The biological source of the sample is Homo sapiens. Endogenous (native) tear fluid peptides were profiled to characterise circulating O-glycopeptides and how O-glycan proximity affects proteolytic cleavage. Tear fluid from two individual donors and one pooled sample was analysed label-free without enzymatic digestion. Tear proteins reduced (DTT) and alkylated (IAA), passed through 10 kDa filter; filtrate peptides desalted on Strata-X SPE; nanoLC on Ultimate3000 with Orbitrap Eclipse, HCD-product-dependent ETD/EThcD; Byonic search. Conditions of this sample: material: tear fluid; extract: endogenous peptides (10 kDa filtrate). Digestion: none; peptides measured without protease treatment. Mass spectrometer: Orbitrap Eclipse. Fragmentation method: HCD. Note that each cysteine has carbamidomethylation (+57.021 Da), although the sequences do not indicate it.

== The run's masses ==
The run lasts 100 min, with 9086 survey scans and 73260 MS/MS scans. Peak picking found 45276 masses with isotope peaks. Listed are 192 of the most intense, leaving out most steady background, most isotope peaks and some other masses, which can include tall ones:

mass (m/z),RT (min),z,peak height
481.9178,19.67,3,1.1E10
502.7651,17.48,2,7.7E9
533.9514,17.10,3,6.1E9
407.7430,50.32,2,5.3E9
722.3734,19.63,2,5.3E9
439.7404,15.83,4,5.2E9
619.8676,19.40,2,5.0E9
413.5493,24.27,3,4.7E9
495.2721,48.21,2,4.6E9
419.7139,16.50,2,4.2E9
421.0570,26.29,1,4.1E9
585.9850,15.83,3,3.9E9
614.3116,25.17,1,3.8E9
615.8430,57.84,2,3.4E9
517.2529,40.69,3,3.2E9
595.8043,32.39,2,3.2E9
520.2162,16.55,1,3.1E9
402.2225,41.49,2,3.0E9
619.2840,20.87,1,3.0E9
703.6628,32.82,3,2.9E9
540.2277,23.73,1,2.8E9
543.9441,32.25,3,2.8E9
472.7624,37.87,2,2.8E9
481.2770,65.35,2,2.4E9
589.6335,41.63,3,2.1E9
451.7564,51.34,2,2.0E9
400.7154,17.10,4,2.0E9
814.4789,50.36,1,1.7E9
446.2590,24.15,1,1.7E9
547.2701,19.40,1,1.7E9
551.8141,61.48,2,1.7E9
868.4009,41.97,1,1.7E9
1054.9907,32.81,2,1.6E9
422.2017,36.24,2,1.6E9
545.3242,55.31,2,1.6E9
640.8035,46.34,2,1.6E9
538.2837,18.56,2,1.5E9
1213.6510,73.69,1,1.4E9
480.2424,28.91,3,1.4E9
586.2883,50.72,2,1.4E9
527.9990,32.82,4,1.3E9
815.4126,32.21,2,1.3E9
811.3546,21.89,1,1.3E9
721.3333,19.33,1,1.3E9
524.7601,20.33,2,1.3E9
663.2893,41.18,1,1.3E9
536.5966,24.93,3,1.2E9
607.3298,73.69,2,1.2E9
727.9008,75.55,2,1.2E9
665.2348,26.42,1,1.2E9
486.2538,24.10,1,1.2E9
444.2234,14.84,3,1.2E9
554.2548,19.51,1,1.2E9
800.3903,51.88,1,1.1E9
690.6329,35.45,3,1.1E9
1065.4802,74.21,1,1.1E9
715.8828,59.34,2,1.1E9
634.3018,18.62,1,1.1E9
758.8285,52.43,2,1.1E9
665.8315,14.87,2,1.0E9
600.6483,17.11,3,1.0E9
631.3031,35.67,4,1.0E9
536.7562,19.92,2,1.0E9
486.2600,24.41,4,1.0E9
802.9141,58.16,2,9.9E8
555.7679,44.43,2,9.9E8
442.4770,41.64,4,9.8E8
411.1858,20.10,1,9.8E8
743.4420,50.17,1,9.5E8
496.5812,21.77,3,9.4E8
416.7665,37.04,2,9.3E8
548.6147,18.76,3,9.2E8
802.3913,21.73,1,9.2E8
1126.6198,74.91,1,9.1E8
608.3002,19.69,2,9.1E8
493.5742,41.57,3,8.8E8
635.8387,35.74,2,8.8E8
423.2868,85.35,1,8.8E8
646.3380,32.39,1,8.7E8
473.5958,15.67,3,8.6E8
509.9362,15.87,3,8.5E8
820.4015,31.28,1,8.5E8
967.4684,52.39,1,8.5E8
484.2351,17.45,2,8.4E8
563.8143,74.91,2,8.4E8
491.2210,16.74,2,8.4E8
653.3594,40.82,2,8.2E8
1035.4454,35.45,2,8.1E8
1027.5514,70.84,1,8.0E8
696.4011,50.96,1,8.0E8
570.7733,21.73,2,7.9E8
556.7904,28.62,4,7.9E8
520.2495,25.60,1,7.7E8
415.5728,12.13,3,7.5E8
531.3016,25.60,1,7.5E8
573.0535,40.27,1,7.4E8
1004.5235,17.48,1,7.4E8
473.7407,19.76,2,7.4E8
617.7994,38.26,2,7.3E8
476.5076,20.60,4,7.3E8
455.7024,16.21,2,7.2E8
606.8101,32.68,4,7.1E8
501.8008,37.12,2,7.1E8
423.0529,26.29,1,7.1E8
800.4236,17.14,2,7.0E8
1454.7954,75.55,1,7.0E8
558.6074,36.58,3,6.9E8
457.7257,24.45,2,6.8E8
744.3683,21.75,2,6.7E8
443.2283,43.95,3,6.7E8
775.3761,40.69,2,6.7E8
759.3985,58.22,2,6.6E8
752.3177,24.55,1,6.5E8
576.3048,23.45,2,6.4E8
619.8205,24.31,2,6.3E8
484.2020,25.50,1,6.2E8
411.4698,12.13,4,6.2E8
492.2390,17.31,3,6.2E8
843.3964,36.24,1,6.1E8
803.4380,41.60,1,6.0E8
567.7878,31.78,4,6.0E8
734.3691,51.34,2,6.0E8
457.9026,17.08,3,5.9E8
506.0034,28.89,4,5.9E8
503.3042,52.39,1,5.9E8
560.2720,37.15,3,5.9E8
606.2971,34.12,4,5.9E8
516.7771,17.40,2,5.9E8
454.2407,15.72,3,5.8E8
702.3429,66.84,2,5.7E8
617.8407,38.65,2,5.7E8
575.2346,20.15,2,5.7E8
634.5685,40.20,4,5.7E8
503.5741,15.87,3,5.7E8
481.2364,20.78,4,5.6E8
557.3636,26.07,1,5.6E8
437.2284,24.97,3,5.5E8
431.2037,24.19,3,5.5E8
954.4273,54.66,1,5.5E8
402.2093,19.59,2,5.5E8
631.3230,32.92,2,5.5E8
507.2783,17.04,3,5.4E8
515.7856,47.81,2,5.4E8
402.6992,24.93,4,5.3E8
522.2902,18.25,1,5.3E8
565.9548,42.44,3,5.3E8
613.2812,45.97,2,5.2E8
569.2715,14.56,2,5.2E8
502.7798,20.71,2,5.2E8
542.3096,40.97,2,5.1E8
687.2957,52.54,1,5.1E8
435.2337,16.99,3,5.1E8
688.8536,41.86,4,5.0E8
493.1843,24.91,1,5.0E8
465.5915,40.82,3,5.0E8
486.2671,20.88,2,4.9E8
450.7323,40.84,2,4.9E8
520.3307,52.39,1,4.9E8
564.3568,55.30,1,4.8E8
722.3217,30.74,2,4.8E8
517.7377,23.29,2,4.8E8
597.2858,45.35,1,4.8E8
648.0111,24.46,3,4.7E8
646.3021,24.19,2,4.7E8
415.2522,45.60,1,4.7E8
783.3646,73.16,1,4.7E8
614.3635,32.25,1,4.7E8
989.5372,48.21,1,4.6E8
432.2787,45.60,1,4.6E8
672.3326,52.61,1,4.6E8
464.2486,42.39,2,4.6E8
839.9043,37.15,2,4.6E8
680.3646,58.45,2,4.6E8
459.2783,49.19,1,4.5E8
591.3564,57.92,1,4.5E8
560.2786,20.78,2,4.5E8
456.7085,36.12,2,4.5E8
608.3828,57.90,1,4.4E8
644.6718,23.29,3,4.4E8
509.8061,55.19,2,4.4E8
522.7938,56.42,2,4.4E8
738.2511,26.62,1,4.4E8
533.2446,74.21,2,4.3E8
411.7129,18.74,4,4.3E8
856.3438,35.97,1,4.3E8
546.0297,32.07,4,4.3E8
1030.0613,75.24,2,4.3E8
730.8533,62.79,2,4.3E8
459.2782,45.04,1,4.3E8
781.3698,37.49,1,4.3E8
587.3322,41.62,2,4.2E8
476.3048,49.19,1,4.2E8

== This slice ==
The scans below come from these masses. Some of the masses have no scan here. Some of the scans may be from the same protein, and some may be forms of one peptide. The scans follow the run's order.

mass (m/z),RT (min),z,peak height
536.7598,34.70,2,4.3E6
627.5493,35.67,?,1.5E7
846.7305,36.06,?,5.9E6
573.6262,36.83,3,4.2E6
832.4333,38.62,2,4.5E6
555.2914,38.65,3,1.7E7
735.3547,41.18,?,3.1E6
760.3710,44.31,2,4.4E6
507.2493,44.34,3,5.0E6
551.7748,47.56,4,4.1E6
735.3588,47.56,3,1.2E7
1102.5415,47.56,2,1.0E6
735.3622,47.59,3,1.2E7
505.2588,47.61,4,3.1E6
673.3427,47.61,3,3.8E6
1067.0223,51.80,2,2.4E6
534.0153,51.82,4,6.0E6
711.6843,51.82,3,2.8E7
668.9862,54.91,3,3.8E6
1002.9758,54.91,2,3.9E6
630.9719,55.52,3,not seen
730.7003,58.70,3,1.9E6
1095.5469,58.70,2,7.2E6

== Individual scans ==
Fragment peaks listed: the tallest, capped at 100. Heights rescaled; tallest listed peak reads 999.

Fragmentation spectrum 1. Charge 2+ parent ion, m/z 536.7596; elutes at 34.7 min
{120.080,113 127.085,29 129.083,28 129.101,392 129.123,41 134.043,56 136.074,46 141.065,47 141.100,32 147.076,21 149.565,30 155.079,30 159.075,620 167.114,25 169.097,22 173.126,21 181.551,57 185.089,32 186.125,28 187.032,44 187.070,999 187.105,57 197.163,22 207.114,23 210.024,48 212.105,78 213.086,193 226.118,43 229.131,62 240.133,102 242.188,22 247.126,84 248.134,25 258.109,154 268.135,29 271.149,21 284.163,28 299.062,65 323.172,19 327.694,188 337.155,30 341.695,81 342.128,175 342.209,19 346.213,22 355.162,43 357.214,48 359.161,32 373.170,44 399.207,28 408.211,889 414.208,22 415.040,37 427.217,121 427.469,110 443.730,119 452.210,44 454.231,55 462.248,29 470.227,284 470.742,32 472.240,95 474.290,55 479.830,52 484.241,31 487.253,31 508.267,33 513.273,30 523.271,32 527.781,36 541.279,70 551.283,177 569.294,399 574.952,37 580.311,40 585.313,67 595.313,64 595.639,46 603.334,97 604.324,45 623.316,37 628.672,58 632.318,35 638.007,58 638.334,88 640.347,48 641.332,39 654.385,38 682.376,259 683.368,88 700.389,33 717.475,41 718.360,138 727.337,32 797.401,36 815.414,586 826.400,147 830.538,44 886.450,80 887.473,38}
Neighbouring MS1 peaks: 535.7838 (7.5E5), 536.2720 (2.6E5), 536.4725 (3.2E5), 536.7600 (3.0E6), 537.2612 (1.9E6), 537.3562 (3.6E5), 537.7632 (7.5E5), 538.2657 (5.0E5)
Matches:
#1 DAAPDEKVLD - high
Source protein: Polymeric immunoglobulin receptor (PIGR, P01833)
Interpreted peaks: b2 (187.070); y7^2 (408.211); a2 (159.075); y7 (815.414); int(PDEKV) (569.294); int(PDEK) (470.227); int(PDEKVL) (682.376); int(PD) (213.086); int(PDE) (342.128); b3 (258.109); b8 (826.400); y6 (718.360); y8^2 (443.730); int(AAP) (240.133); y5 (603.334); int(DEKV) (472.240); y2 (247.126); y8 (886.450); y1 (134.043); y4 (474.290); int(EKV) (357.214); int(DEK) (373.170); b4 (355.162); y7-H2O (797.401); b7 (727.337); y9-NH3^2 (470.742); int(AP-CO) (141.100); b4-H2O (337.155); y7-H2O^2 (399.207); int(AP) (169.097)

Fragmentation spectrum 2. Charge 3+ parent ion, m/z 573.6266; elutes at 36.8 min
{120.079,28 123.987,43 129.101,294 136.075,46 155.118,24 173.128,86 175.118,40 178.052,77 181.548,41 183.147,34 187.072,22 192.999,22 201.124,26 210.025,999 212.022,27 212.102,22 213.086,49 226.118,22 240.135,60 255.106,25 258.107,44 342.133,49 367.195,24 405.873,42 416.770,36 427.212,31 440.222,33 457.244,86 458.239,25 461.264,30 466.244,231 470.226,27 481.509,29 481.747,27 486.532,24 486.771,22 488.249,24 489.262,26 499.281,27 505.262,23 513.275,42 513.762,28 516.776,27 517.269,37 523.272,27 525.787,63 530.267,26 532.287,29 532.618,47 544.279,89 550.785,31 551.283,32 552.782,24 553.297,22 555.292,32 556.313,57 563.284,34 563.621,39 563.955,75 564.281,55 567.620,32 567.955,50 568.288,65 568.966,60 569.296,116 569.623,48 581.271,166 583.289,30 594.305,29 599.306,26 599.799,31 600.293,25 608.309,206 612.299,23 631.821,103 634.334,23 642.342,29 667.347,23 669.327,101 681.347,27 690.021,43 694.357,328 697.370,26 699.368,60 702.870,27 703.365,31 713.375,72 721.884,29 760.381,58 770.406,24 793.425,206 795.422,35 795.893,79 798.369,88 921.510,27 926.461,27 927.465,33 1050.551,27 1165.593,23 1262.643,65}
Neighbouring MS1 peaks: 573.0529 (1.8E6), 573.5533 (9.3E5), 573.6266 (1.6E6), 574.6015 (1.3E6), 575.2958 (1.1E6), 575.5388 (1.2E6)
Matches:
#1 KADAAPDEKVLDSGFR - high
Source protein: Polymeric immunoglobulin receptor (PIGR, P01833)
Interpreted peaks: y6 (694.357); y4 (466.244); y7 (793.425); y5 (581.271); int(PDEKV) (569.296); y11^2 (631.821); b7 (669.327); b8 (798.369); b5 (457.244); y15^2 (795.893); precursor-NH3^3 iso1 (568.288); y11 (1262.643); y9^2 (525.787); int(AAP) (240.135); y14^2 (760.381); precursor-NH3^3 (567.955); int(PDE) (342.133); b10^2 (513.275); y1 (175.118); y9-NH3^2 (517.269); b5-NH3 (440.222); precursor-H2O^3 (567.620); y8^2 (461.264); y10^2 (583.289); imm(F) (120.079); y9 (1050.551); y8 (921.510); int(PDEK) (470.226); y9-H2O^2 (516.776); b9 (926.461); y13^2 (702.870); y10 (1165.593); y12^2 (667.347)

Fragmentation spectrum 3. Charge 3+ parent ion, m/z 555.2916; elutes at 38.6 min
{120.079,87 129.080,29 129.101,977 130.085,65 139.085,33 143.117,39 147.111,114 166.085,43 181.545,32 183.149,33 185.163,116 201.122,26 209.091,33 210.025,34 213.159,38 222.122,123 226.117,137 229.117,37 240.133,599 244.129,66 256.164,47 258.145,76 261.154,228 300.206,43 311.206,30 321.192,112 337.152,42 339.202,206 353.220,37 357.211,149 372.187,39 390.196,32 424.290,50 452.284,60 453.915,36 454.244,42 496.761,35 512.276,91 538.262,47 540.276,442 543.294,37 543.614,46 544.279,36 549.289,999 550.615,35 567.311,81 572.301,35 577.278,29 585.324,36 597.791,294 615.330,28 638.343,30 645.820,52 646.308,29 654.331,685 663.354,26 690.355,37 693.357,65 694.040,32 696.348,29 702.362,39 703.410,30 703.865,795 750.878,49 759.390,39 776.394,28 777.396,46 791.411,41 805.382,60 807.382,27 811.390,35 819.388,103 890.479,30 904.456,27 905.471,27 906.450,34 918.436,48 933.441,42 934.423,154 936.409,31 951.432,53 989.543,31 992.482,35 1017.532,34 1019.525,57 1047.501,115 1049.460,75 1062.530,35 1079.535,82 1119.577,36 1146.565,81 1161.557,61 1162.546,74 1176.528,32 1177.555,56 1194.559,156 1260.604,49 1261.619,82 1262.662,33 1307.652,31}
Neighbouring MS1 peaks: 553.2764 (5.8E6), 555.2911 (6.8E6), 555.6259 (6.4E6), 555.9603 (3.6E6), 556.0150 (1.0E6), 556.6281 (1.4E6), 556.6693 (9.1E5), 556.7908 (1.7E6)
Matches:
#1 EKVLDSGFREIENK - high
Source protein: Polymeric immunoglobulin receptor (PIGR, P01833)
Interpreted peaks: precursor-H2O^3 (549.289); y1-H2O (129.101); y12^2 (703.865); y11^2 (654.331); b2-H2O (240.133); y9^2 (540.276); y10^2 (597.791); y2 (261.154); b3-H2O (339.202); y10 (1194.559); b3 (357.211); int(VL-CO) (185.163); y1 (147.111); y13^3 (512.276); imm(F) (120.079); y9 (1079.535); b5-H2O (567.311); b2 (258.145); y2-NH3 (244.129); b12-H2O^2 (693.357); y1-NH3 (130.085); b4-H2O (452.284); y10-NH3 (1177.555); y11-NH3^2 (645.820); b13-NH3^2 (750.878); y3-H2O (372.187); b12^2 (702.362); b13^2 (759.390); int(VL) (213.159); int(LD) (229.117); b5 (585.324); b10-H2O^2 (572.301); y8^2 (496.761); y9-NH3 (1062.530); y3 (390.196); y11 (1307.652); int(LD-CO) (201.122)

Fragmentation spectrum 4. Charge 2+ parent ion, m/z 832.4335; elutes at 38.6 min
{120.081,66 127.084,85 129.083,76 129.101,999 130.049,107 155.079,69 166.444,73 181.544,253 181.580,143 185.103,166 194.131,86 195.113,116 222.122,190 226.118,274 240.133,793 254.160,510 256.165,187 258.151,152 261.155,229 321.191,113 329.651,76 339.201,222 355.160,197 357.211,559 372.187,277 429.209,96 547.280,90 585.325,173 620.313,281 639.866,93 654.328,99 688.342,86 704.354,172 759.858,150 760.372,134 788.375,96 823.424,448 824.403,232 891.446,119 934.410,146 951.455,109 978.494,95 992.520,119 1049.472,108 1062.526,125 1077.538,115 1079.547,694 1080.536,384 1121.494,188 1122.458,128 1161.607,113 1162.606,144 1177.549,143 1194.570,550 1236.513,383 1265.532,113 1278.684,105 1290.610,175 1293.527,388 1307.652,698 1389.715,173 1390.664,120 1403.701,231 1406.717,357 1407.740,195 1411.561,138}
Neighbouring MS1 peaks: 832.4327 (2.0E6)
Same neutral mass as scan 3, in a different charge state and at about the same time. Recurring here: that scan's b3, b5, y2, y9, y10, y11 and y11^2.
Matches:
#1 EKVLDSGFREIENK - high
Source protein: Polymeric immunoglobulin receptor (PIGR, P01833)
Interpreted peaks: y1-H2O (129.101); b2-H2O (240.133); y11 (1307.652); y9 (1079.547); b3 (357.211); y10 (1194.570); precursor-H2O^2 (823.424); y12 (1406.717); y3-H2O (372.187); b12 (1403.701); y2 (261.155); b3-H2O (339.201); y11-NH3 (1290.610); b5 (585.325); y12-NH3 (1389.715); b10 iso1 (1162.606); y10-NH3 (1177.549); y9-NH3 (1062.526); y8 (992.520); b10 (1161.607); y11^2 (654.328); imm(F) (120.081)

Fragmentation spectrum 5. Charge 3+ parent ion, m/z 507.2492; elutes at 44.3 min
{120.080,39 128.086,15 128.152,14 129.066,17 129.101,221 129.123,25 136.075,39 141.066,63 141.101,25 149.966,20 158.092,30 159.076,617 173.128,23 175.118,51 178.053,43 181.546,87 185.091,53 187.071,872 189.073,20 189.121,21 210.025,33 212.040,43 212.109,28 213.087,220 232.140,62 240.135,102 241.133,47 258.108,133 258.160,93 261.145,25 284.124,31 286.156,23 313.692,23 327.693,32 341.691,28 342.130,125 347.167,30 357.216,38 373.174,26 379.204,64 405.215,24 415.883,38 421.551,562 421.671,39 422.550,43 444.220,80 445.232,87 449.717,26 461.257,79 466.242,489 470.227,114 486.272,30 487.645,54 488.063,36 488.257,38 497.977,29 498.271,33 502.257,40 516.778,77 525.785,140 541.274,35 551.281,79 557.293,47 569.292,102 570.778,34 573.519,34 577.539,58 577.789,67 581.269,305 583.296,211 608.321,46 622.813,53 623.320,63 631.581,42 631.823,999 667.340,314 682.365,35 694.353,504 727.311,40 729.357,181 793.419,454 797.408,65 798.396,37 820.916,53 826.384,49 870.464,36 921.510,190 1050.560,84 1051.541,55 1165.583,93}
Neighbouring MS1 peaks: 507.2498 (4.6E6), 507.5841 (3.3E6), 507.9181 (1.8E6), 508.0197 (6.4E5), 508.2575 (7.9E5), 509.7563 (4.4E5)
Relative to scan 2, this peptide measures about 199.13 Da lighter. The peaks in common include scan 2's y8, y8^2, y9, y9^2, y10, y10^2, y11^2 and y12^2. Moved by the same mass: that scan's b5 to 258.108 (b3 here).
Matches:
#1 DAAPDEKVLDSGFR - high
Source protein: Polymeric immunoglobulin receptor (PIGR, P01833)
Interpreted peaks: y11^2 (631.823); b2 (187.071); a2 (159.076); y11^3 (421.551); y6 (694.353); y4 (466.242); y7 (793.419); y12^2 (667.340); y5 (581.269); int(PD) (213.087); y10^2 (583.296); y8 (921.510); y9^2 (525.785); b3 (258.108); int(PDE) (342.130); int(PDEK) (470.227); int(AAP) (240.135); int(PDEKV) (569.292); y10 (1165.583); y12^3 (445.232); y9 (1050.560); y8^2 (461.257); y9-H2O^2 (516.778); y3 (379.204); y11-NH3^2 (623.320); y11-H2O^2 (622.813); int(PD-CO) (185.091); y1 (175.118); b8 (826.384); imm(F) (120.080); int(EKV) (357.216); a8 (798.396); int(APD) (284.124); y1-NH3 (158.092); int(DEK) (373.174)

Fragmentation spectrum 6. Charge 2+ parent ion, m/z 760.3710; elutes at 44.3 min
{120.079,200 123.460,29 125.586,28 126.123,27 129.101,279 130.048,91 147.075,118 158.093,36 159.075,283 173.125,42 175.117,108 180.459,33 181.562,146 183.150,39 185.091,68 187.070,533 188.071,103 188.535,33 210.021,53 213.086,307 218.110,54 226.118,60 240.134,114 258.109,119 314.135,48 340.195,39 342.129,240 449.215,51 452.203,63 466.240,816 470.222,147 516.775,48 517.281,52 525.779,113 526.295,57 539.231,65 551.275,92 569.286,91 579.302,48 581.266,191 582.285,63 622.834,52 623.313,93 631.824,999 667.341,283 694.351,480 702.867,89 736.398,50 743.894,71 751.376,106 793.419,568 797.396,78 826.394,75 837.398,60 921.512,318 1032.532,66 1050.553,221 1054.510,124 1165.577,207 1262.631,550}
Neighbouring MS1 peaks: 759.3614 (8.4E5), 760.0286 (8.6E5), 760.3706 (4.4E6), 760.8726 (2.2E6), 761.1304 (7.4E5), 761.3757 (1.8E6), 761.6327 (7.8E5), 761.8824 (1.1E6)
Same neutral mass as scan 5, at another charge and at about the same time. Shared peaks include that scan's y6, y7, y8, y9, y9^2, y10, y11^2 and y12^2.
Matches:
#1 DAAPDEKVLDSGFR - high
Source protein: Polymeric immunoglobulin receptor (PIGR, P01833)
Interpreted peaks: y11^2 (631.824); y4 (466.240); y7 (793.419); y11 (1262.631); b2 (187.070); y6 (694.351); y8 (921.512); int(PD) (213.086); a2 (159.075); y12^2 (667.341); int(PDE) (342.129); y9 (1050.553); y10 (1165.577); imm(F) (120.079); y5 (581.266); int(PDEK) (470.222); b10 (1054.510); b3 (258.109); int(AAP) (240.134); y9^2 (525.779); y1 (175.117); precursor-H2O^2 (751.376); b2 iso1 (188.071); y11-NH3^2 (623.313); y13^2 (702.867); b8 (826.394); int(PD-CO) (185.091); y9-H2O (1032.532); y9-H2O^2 iso1 (517.281); y4-NH3 (449.215); y9-H2O^2 (516.775); y1-NH3 (158.093)

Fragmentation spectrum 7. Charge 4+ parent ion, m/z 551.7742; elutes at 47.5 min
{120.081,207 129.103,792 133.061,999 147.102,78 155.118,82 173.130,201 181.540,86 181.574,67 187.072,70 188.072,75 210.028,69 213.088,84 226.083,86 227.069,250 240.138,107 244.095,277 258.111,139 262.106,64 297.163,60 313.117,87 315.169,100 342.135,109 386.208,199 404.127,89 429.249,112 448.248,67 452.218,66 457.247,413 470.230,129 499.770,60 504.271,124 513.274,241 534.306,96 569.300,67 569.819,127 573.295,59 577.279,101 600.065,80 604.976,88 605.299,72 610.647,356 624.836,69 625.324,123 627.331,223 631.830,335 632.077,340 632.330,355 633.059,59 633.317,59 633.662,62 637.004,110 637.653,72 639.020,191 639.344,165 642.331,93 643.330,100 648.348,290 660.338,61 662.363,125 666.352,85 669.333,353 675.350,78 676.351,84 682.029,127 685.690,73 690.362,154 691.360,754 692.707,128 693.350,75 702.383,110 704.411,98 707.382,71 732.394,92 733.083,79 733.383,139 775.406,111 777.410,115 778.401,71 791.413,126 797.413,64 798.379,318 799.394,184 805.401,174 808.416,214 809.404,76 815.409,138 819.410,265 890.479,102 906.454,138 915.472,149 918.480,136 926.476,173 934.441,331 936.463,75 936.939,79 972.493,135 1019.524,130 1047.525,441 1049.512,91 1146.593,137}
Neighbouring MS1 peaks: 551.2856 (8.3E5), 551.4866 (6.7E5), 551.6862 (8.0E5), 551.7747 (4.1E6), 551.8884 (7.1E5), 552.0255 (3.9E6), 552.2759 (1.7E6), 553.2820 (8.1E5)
Relative to scan 2, this peptide measures about 485.21 Da heavier. Recurring here: that scan's b5, b7, b8, b9 and b10^2. Shifted by that mass: scan 2's y1 to 660.338 (y5 here).
Matches:
#1 KADAAPDEKVLDSGFREIEN - high
Source protein: Polymeric immunoglobulin receptor (PIGR, P01833)
Interpreted peaks: y1 (133.061); b19^3 (691.360); b5 (457.247); b17^3 (610.647); b7 (669.333); y8-NH3 (934.441); b8 (798.379); b18^3 (648.348); y2-H2O (244.095); b10^2 (513.274); b12^2 (627.331); imm(F) (120.081); b4 (386.208); b9 (926.476); b14-H2O^2 (690.362); b17^2 (915.472); int(ADA) (258.111); b17-H2O^2 (906.454); int(PDEK) (470.230); b11^2 (569.819); b10-H2O^2 (504.271); a5 (429.249); int(PDE) (342.135); int(AAP) (240.138); b3 (315.169); y5-H2O (642.331); y17-H2O^2 (936.463); int(PDEKV) (569.300); y2 (262.106); y5 (660.338); b3-H2O (297.163)

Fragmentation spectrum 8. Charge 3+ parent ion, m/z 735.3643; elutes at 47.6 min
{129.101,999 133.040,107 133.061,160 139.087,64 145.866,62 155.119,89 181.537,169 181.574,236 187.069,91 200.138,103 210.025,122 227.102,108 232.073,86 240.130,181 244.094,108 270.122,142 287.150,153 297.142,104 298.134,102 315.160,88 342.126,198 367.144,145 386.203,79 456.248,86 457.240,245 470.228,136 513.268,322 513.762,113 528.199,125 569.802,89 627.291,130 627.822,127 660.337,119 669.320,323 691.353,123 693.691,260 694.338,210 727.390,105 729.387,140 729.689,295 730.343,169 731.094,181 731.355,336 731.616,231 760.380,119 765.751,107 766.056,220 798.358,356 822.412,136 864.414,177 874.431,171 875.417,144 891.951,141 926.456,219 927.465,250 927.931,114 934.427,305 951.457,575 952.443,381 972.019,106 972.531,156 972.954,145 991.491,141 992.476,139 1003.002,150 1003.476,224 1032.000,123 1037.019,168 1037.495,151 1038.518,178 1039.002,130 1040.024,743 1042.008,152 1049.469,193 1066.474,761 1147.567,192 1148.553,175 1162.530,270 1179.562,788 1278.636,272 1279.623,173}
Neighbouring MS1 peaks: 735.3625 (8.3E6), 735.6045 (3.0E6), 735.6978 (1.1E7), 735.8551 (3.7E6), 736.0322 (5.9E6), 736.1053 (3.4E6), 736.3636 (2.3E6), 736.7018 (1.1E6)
The same neutral mass as scan 7, in a different charge state and at about the same time. Recurring here: that scan's b3, b4, b5, b7, b9, b10^2, y1 and y5.
Matches:
#1 KADAAPDEKVLDSGFREIEN - high
Source protein: Polymeric immunoglobulin receptor (PIGR, P01833)
Interpreted peaks: y10 (1179.562); y9 (1066.474); y8 (951.457); b8 (798.358); b7 (669.320); b10^2 (513.268); y8-NH3 (934.427); precursor-NH3^3 (729.689); y11 (1278.636); y10-NH3 (1162.530); b9 iso1 (927.465); b5 (457.240); b9 (926.456); int(PDE) (342.126); y9-NH3 (1049.469); y7 (864.414); y15^2 (874.431); y1 (133.061); y5 (660.337); y2-H2O (244.094); b2 (200.138); b3-NH3 (298.134); b11^2 (569.802); b3 (315.160); b4 (386.203)

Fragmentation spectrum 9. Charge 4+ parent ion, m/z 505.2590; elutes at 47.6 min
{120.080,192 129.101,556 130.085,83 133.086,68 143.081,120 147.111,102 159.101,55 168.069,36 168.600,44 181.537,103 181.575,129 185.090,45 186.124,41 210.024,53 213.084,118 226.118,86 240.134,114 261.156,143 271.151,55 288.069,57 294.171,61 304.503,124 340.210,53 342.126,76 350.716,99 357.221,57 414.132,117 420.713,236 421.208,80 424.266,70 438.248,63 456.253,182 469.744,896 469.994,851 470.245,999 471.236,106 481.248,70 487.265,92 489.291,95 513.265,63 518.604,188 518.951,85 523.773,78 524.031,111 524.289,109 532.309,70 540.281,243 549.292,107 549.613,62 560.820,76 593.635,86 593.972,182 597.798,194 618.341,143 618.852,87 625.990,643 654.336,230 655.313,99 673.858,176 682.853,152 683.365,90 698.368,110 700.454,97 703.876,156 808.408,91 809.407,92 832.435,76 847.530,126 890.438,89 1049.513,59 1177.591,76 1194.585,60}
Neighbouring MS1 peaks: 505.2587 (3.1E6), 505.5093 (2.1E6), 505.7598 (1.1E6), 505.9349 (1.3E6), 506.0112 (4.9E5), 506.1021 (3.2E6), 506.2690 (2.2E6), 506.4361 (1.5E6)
Relative to scan 3, the neutral mass is about 354.15 Da heavier. The peaks in common include that scan's y1, y2, y9^2, y10, y10^2, y11^2 and y12^2.
Matches:
#1 AAPDEKVLDSGFREIENK - high
Source protein: Polymeric immunoglobulin receptor (PIGR, P01833)
Interpreted peaks: b9^2 (470.245); y16^4 (469.744); y16^4 iso1 (469.994); y16^3 (625.990); y1-H2O (129.101); y9^2 (540.281); y11^2 (654.336); y10^2 (597.798); imm(F) (120.080); y15^3 iso1 (593.972); y12^2 (703.876); y2 (261.156); b2 (143.081); b3 (240.134); y1 (147.111); y15^3 (593.635); y1-NH3 (130.085); y14^2 (832.435); y10 (1194.585)

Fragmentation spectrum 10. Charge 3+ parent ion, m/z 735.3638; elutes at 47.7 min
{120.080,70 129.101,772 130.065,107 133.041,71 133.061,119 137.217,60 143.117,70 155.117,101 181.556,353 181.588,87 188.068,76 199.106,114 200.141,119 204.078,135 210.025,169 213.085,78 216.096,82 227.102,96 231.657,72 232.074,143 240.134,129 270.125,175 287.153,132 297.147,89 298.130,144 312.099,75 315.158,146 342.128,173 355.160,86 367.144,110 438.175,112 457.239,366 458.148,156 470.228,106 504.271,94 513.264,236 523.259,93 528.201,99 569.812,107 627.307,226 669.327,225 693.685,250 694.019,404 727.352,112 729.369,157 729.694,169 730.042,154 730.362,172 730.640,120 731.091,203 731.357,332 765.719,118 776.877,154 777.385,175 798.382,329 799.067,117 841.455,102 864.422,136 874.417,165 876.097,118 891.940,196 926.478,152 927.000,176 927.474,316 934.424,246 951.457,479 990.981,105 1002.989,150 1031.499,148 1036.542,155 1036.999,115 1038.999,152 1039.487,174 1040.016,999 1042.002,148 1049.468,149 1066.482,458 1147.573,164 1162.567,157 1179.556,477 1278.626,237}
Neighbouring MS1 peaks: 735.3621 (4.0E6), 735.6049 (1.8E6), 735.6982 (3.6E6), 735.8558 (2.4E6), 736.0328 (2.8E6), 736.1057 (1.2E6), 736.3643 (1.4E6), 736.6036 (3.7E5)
The same precursor as scan 8 and at about the same time. Shared peaks include that scan's b11^2, y1, y7, y8, y9, y10, y11 and y15^2.
Matches:
#1 KADAAPDEKVLDSGFREIEN - fairly high
Source protein: Polymeric immunoglobulin receptor (PIGR, P01833)
Interpreted peaks: y8 (951.457); y10 (1179.556); y9 (1066.482); b5 (457.239); y8-NH3 (934.424); y11 (1278.626); b10^2 (513.264); b7 (669.327); int(PDE) (342.128); precursor-NH3^3 (729.694); y15^2 (874.417); precursor-H2O^3 (729.369); y18^2 (1002.989); y9-NH3 (1049.468); y7 (864.422); int(AAP) (240.134); b2 (200.141); y1 (133.061); b11^2 (569.812); int(PDEK) (470.228); b10-H2O^2 (504.271); int(DAAP) (355.160); imm(F) (120.080)

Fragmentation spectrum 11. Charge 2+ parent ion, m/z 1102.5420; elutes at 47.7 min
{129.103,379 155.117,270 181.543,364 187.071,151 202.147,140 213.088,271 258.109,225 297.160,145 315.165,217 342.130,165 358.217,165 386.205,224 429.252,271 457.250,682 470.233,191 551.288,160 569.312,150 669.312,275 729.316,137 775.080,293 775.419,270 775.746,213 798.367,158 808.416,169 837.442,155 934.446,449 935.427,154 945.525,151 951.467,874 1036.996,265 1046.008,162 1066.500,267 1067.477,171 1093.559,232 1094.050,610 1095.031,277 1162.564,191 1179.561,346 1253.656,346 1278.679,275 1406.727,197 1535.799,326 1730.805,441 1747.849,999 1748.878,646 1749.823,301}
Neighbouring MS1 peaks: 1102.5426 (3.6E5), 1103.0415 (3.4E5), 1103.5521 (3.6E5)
The same neutral mass as scan 10, at another charge and at about the same time. The peaks in common include that scan's b5, b7, y8, y9 and y10.
Matches:
#1 KADAAPDEKVLDSGFREIEN - fairly high
Source protein: Polymeric immunoglobulin receptor (PIGR, P01833)
Interpreted peaks: y15 (1747.849); y8 (951.467); b5 (457.250); precursor-NH3^2 (1094.050); y8-NH3 (934.446); y15-NH3 (1730.805); b12 (1253.656); y10 (1179.561); y13 (1535.799); b7 (669.312); int(PD) (213.088); y9 (1066.500); precursor-H2O^2 (1093.559); int(ADA) (258.109); b4 (386.205); b3 (315.165); y12 (1406.727); y10-NH3 (1162.564); int(PDE) (342.130); b8 (798.367); int(AD) (187.071); b3-H2O (297.160)

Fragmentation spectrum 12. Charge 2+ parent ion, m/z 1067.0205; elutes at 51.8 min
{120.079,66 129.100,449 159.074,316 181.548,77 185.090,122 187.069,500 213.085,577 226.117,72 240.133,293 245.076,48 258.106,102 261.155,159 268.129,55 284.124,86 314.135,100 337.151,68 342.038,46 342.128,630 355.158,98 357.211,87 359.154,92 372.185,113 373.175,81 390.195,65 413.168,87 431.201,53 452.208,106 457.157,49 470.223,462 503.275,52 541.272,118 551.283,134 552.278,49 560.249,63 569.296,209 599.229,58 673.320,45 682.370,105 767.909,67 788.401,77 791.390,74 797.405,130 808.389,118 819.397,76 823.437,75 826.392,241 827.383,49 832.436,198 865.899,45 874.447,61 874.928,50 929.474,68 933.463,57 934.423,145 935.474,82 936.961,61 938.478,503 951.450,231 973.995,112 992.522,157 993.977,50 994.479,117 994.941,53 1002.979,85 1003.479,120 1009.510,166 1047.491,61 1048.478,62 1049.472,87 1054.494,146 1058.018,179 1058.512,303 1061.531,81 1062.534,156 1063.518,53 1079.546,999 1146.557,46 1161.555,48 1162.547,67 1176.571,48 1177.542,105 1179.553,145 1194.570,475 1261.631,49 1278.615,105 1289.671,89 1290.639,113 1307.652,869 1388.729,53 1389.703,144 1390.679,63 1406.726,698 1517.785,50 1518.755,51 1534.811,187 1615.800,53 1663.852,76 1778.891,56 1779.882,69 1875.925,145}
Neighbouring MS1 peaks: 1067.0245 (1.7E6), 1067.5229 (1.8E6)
Relative to scan 9, the neutral mass is about 115.02 Da heavier. The peaks in common include that scan's y2, y10 and y14^2. Shifted by that mass: scan 9's b2 to 258.106 (b3 here), b3 to 355.158 (b4 here).
Matches:
#1 DAAPDEKVLDSGFREIENK - high
Source protein: Polymeric immunoglobulin receptor (PIGR, P01833)
Interpreted peaks: y9 (1079.546); y11 (1307.652); y12 (1406.726); int(PDE) (342.128); int(PD) (213.085); y16^2 (938.478); b2 (187.069); y10 (1194.570); int(PDEK) (470.223); y1-H2O (129.100); a2 (159.074); precursor-NH3^2 (1058.512); int(AAP) (240.133); b8 (826.392); y14^2 (832.436); y13 (1534.811); precursor-H2O^2 (1058.018); y18^2 (1009.510); y2 (261.155); y8 (992.522); y9-NH3 (1062.534); b10 (1054.494); y16 (1875.925); y12-NH3 (1389.703); int(PD-CO) (185.090); b8-H2O (808.389); b18^2 iso1 (994.479); y3-H2O (372.185); y11-NH3 (1290.639); y17^2 (973.995); y10-NH3 (1177.542); int(PDEKVL) (682.370); b3 (258.106); b4 (355.158); y11-H2O (1289.671); int(APDE) (413.168); int(EKV) (357.211); int(APD) (284.124); y9-H2O (1061.531); y3-NH3 (373.175); y14 (1663.852); y14-H2O^2 (823.437); y15 iso1 (1779.882); y16-H2O^2 (929.474); b4-H2O (337.151); y13^2 (767.909); imm(F) (120.079); y3 (390.195); b17^2 (936.961); b6 (599.229); y15 (1778.891); y12-H2O (1388.729); y4 (503.275); y13-NH3 (1517.785); b18^2 (993.977); int(DE) (245.076); y10-H2O (1176.571); b13^2 (673.320)

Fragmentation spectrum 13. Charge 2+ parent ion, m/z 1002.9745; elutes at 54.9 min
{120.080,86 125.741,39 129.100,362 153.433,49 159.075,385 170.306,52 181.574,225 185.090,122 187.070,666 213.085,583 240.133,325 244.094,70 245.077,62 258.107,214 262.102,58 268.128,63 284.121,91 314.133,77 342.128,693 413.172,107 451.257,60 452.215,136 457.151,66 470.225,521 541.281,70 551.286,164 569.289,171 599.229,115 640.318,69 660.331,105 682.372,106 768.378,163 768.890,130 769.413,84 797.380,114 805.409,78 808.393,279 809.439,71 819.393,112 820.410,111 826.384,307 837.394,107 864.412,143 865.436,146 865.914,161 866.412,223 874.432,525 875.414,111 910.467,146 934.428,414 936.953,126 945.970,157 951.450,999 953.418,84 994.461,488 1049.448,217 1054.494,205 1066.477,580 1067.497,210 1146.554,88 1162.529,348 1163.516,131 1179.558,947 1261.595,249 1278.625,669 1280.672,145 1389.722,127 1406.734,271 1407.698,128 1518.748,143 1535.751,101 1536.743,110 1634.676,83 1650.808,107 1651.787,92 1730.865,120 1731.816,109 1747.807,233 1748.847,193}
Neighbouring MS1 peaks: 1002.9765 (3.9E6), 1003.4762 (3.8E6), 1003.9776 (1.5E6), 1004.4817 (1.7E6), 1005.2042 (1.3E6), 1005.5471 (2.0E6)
Relative to scan 12, the neutral mass is about 128.09 Da lighter. Shared peaks include that scan's b2, b3, b6, b8, b10 and b17^2. Shifted by that mass: scan 12's y3 to 262.102 (y2 here), y8 to 864.412 (y7 here), y9 to 951.450 (y8 here), y10 to 1066.477 (y9 here), y11 to 1179.558 (y10 here).
Matches:
#1 DAAPDEKVLDSGFREIEN - high
Source protein: Polymeric immunoglobulin receptor (PIGR, P01833)
Interpreted peaks: y8 (951.450); y10 (1179.558); int(PDE) (342.128); y11 (1278.625); b2 (187.070); int(PD) (213.085); y9 (1066.477); y15^2 (874.432); int(PDEK) (470.225); precursor-NH3^2 (994.461); y8-NH3 (934.428); a2 (159.075); y10-NH3 (1162.529); int(AAP) (240.133); b8 (826.384); b8-H2O (808.393); y12 (1406.734); y11-NH3 (1261.595); y15-NH3^2 iso1 (866.412); y9-NH3 (1049.448); b3 (258.107); b10 (1054.494); int(PDEKV) (569.289); y13^2 (768.378); y15-NH3^2 (865.914); y15-H2O^2 (865.436); y7 (864.412); y13-NH3 (1518.748); y12-NH3 (1389.722); b17^2 (936.953); int(PD-CO) (185.090); b6 (599.229); y13 iso1 (1536.743); y14 (1650.808); int(PDEKVL) (682.372); y5 (660.331); y13 (1535.751); int(APD) (284.121); imm(F) (120.080); y2-H2O (244.094); y2-NH3 (245.077); y2 (262.102)

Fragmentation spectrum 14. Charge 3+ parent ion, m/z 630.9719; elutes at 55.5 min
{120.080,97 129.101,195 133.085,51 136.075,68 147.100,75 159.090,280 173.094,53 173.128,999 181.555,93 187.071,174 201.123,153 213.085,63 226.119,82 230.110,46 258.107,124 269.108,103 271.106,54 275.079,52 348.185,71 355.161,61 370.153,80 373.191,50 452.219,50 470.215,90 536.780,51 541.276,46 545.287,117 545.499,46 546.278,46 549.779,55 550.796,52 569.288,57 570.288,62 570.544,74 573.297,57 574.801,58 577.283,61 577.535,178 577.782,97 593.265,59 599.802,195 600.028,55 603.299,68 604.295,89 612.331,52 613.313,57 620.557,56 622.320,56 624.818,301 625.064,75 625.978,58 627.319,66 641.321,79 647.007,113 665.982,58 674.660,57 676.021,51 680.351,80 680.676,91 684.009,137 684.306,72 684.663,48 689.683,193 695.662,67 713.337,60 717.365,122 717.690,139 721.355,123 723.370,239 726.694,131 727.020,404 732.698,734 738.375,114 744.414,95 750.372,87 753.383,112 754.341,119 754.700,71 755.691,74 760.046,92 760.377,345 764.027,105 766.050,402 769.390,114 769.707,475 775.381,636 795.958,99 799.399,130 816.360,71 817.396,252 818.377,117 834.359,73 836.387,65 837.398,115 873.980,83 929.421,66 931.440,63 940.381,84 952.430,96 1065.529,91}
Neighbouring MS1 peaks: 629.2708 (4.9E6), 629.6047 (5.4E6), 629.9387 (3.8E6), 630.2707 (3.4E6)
Relative to scan 13, the neutral mass is about 114.04 Da lighter. The peaks in common include scan 13's b2 and b3. Shifted by that mass: scan 13's y5 to 546.278 (y4 here), y7 to 750.372 (y6 here), y8 to 837.398 (y7 here), y9 to 952.430 (y8 here), y10 to 1065.529 (y9 here).
Matches:
#1 DAAPDEKVLDSGFREIE - fairly high
Source protein: Polymeric immunoglobulin receptor (PIGR, P01833)
Interpreted peaks: y13-NH3^2 (760.377); y14^2 (817.396); b2 (187.071); b3 (258.107); y7 (837.398); imm(F) (120.080); y8 (952.430); y9 (1065.529); y6 (750.372); b4 (355.161); a3 (230.110); y4 (546.278)

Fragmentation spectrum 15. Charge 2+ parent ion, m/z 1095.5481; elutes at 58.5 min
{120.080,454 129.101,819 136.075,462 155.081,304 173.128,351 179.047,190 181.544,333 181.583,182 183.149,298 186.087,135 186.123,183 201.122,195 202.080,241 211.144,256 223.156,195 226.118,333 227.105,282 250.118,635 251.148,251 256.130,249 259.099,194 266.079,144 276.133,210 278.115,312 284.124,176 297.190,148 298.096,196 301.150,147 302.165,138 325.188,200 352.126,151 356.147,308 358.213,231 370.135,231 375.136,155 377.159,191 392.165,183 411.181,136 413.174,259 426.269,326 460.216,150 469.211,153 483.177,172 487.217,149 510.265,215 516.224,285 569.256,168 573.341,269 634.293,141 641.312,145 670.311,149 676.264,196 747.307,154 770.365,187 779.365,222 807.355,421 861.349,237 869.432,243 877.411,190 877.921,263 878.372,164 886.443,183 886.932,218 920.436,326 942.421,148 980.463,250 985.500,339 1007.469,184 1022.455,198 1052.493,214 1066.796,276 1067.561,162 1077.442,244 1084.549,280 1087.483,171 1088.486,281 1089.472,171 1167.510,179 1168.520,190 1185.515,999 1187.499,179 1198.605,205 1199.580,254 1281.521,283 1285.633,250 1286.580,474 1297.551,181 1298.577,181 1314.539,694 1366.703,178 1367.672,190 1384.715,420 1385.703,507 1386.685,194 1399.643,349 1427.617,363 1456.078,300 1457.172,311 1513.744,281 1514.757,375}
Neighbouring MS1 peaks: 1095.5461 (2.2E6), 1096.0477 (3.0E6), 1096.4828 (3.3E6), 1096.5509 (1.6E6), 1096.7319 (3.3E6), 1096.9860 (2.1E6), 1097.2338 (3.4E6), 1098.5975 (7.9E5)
Matches:
#1 KSPIFGPEEVNSVEGNSVSIT - fairly high
Source protein: Polymeric immunoglobulin receptor (PIGR, P01833)
Interpreted peaks: imm(F) (120.080); b13 (1384.715); b14 iso1 (1514.757); b9 (985.500); b4 (426.269); b14 (1513.744); b10 (1084.549); b5 (573.341); b17-NH3^2 (877.921); b12 (1285.633); b11 (1198.605); b13-NH3 (1367.672); b17-H2O^2 (877.411); b17^2 (886.443); b13-H2O (1366.703); b10-NH3 (1067.561)

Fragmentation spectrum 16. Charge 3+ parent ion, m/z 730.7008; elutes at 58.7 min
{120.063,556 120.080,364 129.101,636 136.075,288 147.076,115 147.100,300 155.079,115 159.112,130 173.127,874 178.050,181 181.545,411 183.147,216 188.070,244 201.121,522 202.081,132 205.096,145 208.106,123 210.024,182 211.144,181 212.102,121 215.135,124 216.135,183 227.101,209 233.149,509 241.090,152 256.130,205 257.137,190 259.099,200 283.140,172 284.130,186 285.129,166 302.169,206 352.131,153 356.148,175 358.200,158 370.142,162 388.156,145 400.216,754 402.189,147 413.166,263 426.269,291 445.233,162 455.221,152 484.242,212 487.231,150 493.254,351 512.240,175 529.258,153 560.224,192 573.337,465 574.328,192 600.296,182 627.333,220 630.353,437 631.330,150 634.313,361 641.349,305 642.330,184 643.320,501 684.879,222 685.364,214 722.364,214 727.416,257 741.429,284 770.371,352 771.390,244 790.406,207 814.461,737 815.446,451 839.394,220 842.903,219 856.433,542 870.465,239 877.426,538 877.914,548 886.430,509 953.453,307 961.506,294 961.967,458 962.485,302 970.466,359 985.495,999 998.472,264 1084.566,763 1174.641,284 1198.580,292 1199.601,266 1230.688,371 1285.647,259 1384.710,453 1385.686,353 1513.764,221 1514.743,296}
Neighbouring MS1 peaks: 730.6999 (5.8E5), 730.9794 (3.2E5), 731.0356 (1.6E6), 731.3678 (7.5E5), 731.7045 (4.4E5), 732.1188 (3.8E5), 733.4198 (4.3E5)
Same neutral mass as scan 15, in a different charge state and at about the same time. Recurring here: scan 15's b4, b5, b9, b10, b12, b13, b14 and b17^2.
Matches:
#1 KSPIFGPEEVNSVEGNSVSIT - high
Source protein: Polymeric immunoglobulin receptor (PIGR, P01833)
Interpreted peaks: b9 (985.495); b10 (1084.566); int(VNSV) (400.216); y1 (120.063); b17-NH3^2 (877.914); b17-H2O^2 (877.426); b17^2 (886.430); y2 (233.149); b12^2 (643.320); b5 (573.337); b13 (1384.710); b6 (630.353); imm(F) (120.080); b12-H2O^2 (634.313); b19-H2O^2 (970.466); b9^2 (493.254); b4 (426.269); int(GPEE) (413.166); b12 (1285.647); b7 (727.416); b14 (1513.764); b16^2 (842.903); b9-H2O^2 (484.242); y3-H2O (302.169); b2 (216.135); y2-H2O (215.135)

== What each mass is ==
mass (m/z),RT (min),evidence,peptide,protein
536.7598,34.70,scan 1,DAAPDEKVLD,PIGR
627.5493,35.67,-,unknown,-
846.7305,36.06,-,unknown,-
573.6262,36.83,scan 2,KADAAPDEKVLDSGFR,PIGR
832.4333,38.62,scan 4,EKVLDSGFREIENK,PIGR
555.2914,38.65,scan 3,EKVLDSGFREIENK,PIGR
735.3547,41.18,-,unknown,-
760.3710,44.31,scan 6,DAAPDEKVLDSGFR,PIGR
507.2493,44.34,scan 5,DAAPDEKVLDSGFR,PIGR
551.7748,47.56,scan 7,KADAAPDEKVLDSGFREIEN,PIGR
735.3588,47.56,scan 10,KADAAPDEKVLDSGFREIEN,PIGR
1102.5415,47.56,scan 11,KADAAPDEKVLDSGFREIEN,PIGR
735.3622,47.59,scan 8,KADAAPDEKVLDSGFREIEN,PIGR
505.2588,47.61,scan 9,AAPDEKVLDSGFREIENK,PIGR
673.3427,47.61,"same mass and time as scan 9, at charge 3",AAPDEKVLDSGFREIENK,PIGR
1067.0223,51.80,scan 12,DAAPDEKVLDSGFREIENK,PIGR
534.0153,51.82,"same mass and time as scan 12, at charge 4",DAAPDEKVLDSGFREIENK,PIGR
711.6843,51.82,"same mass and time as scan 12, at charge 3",DAAPDEKVLDSGFREIENK,PIGR
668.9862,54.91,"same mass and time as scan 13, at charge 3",DAAPDEKVLDSGFREIEN,PIGR
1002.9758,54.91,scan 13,DAAPDEKVLDSGFREIEN,PIGR
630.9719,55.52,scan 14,DAAPDEKVLDSGFREIE,PIGR
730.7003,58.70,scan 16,KSPIFGPEEVNSVEGNSVSIT,PIGR
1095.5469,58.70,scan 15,KSPIFGPEEVNSVEGNSVSIT,PIGR

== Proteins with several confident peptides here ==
- Scans 1, 2, 3, 4, 5, 6, 7, 8, 9, 10, 11, 12, 13, 14, 15 and 16: 10 peptides of Polymeric immunoglobulin receptor (PIGR, P01833). These scans cover residues 19-39 and 577-597 of its 764 residues.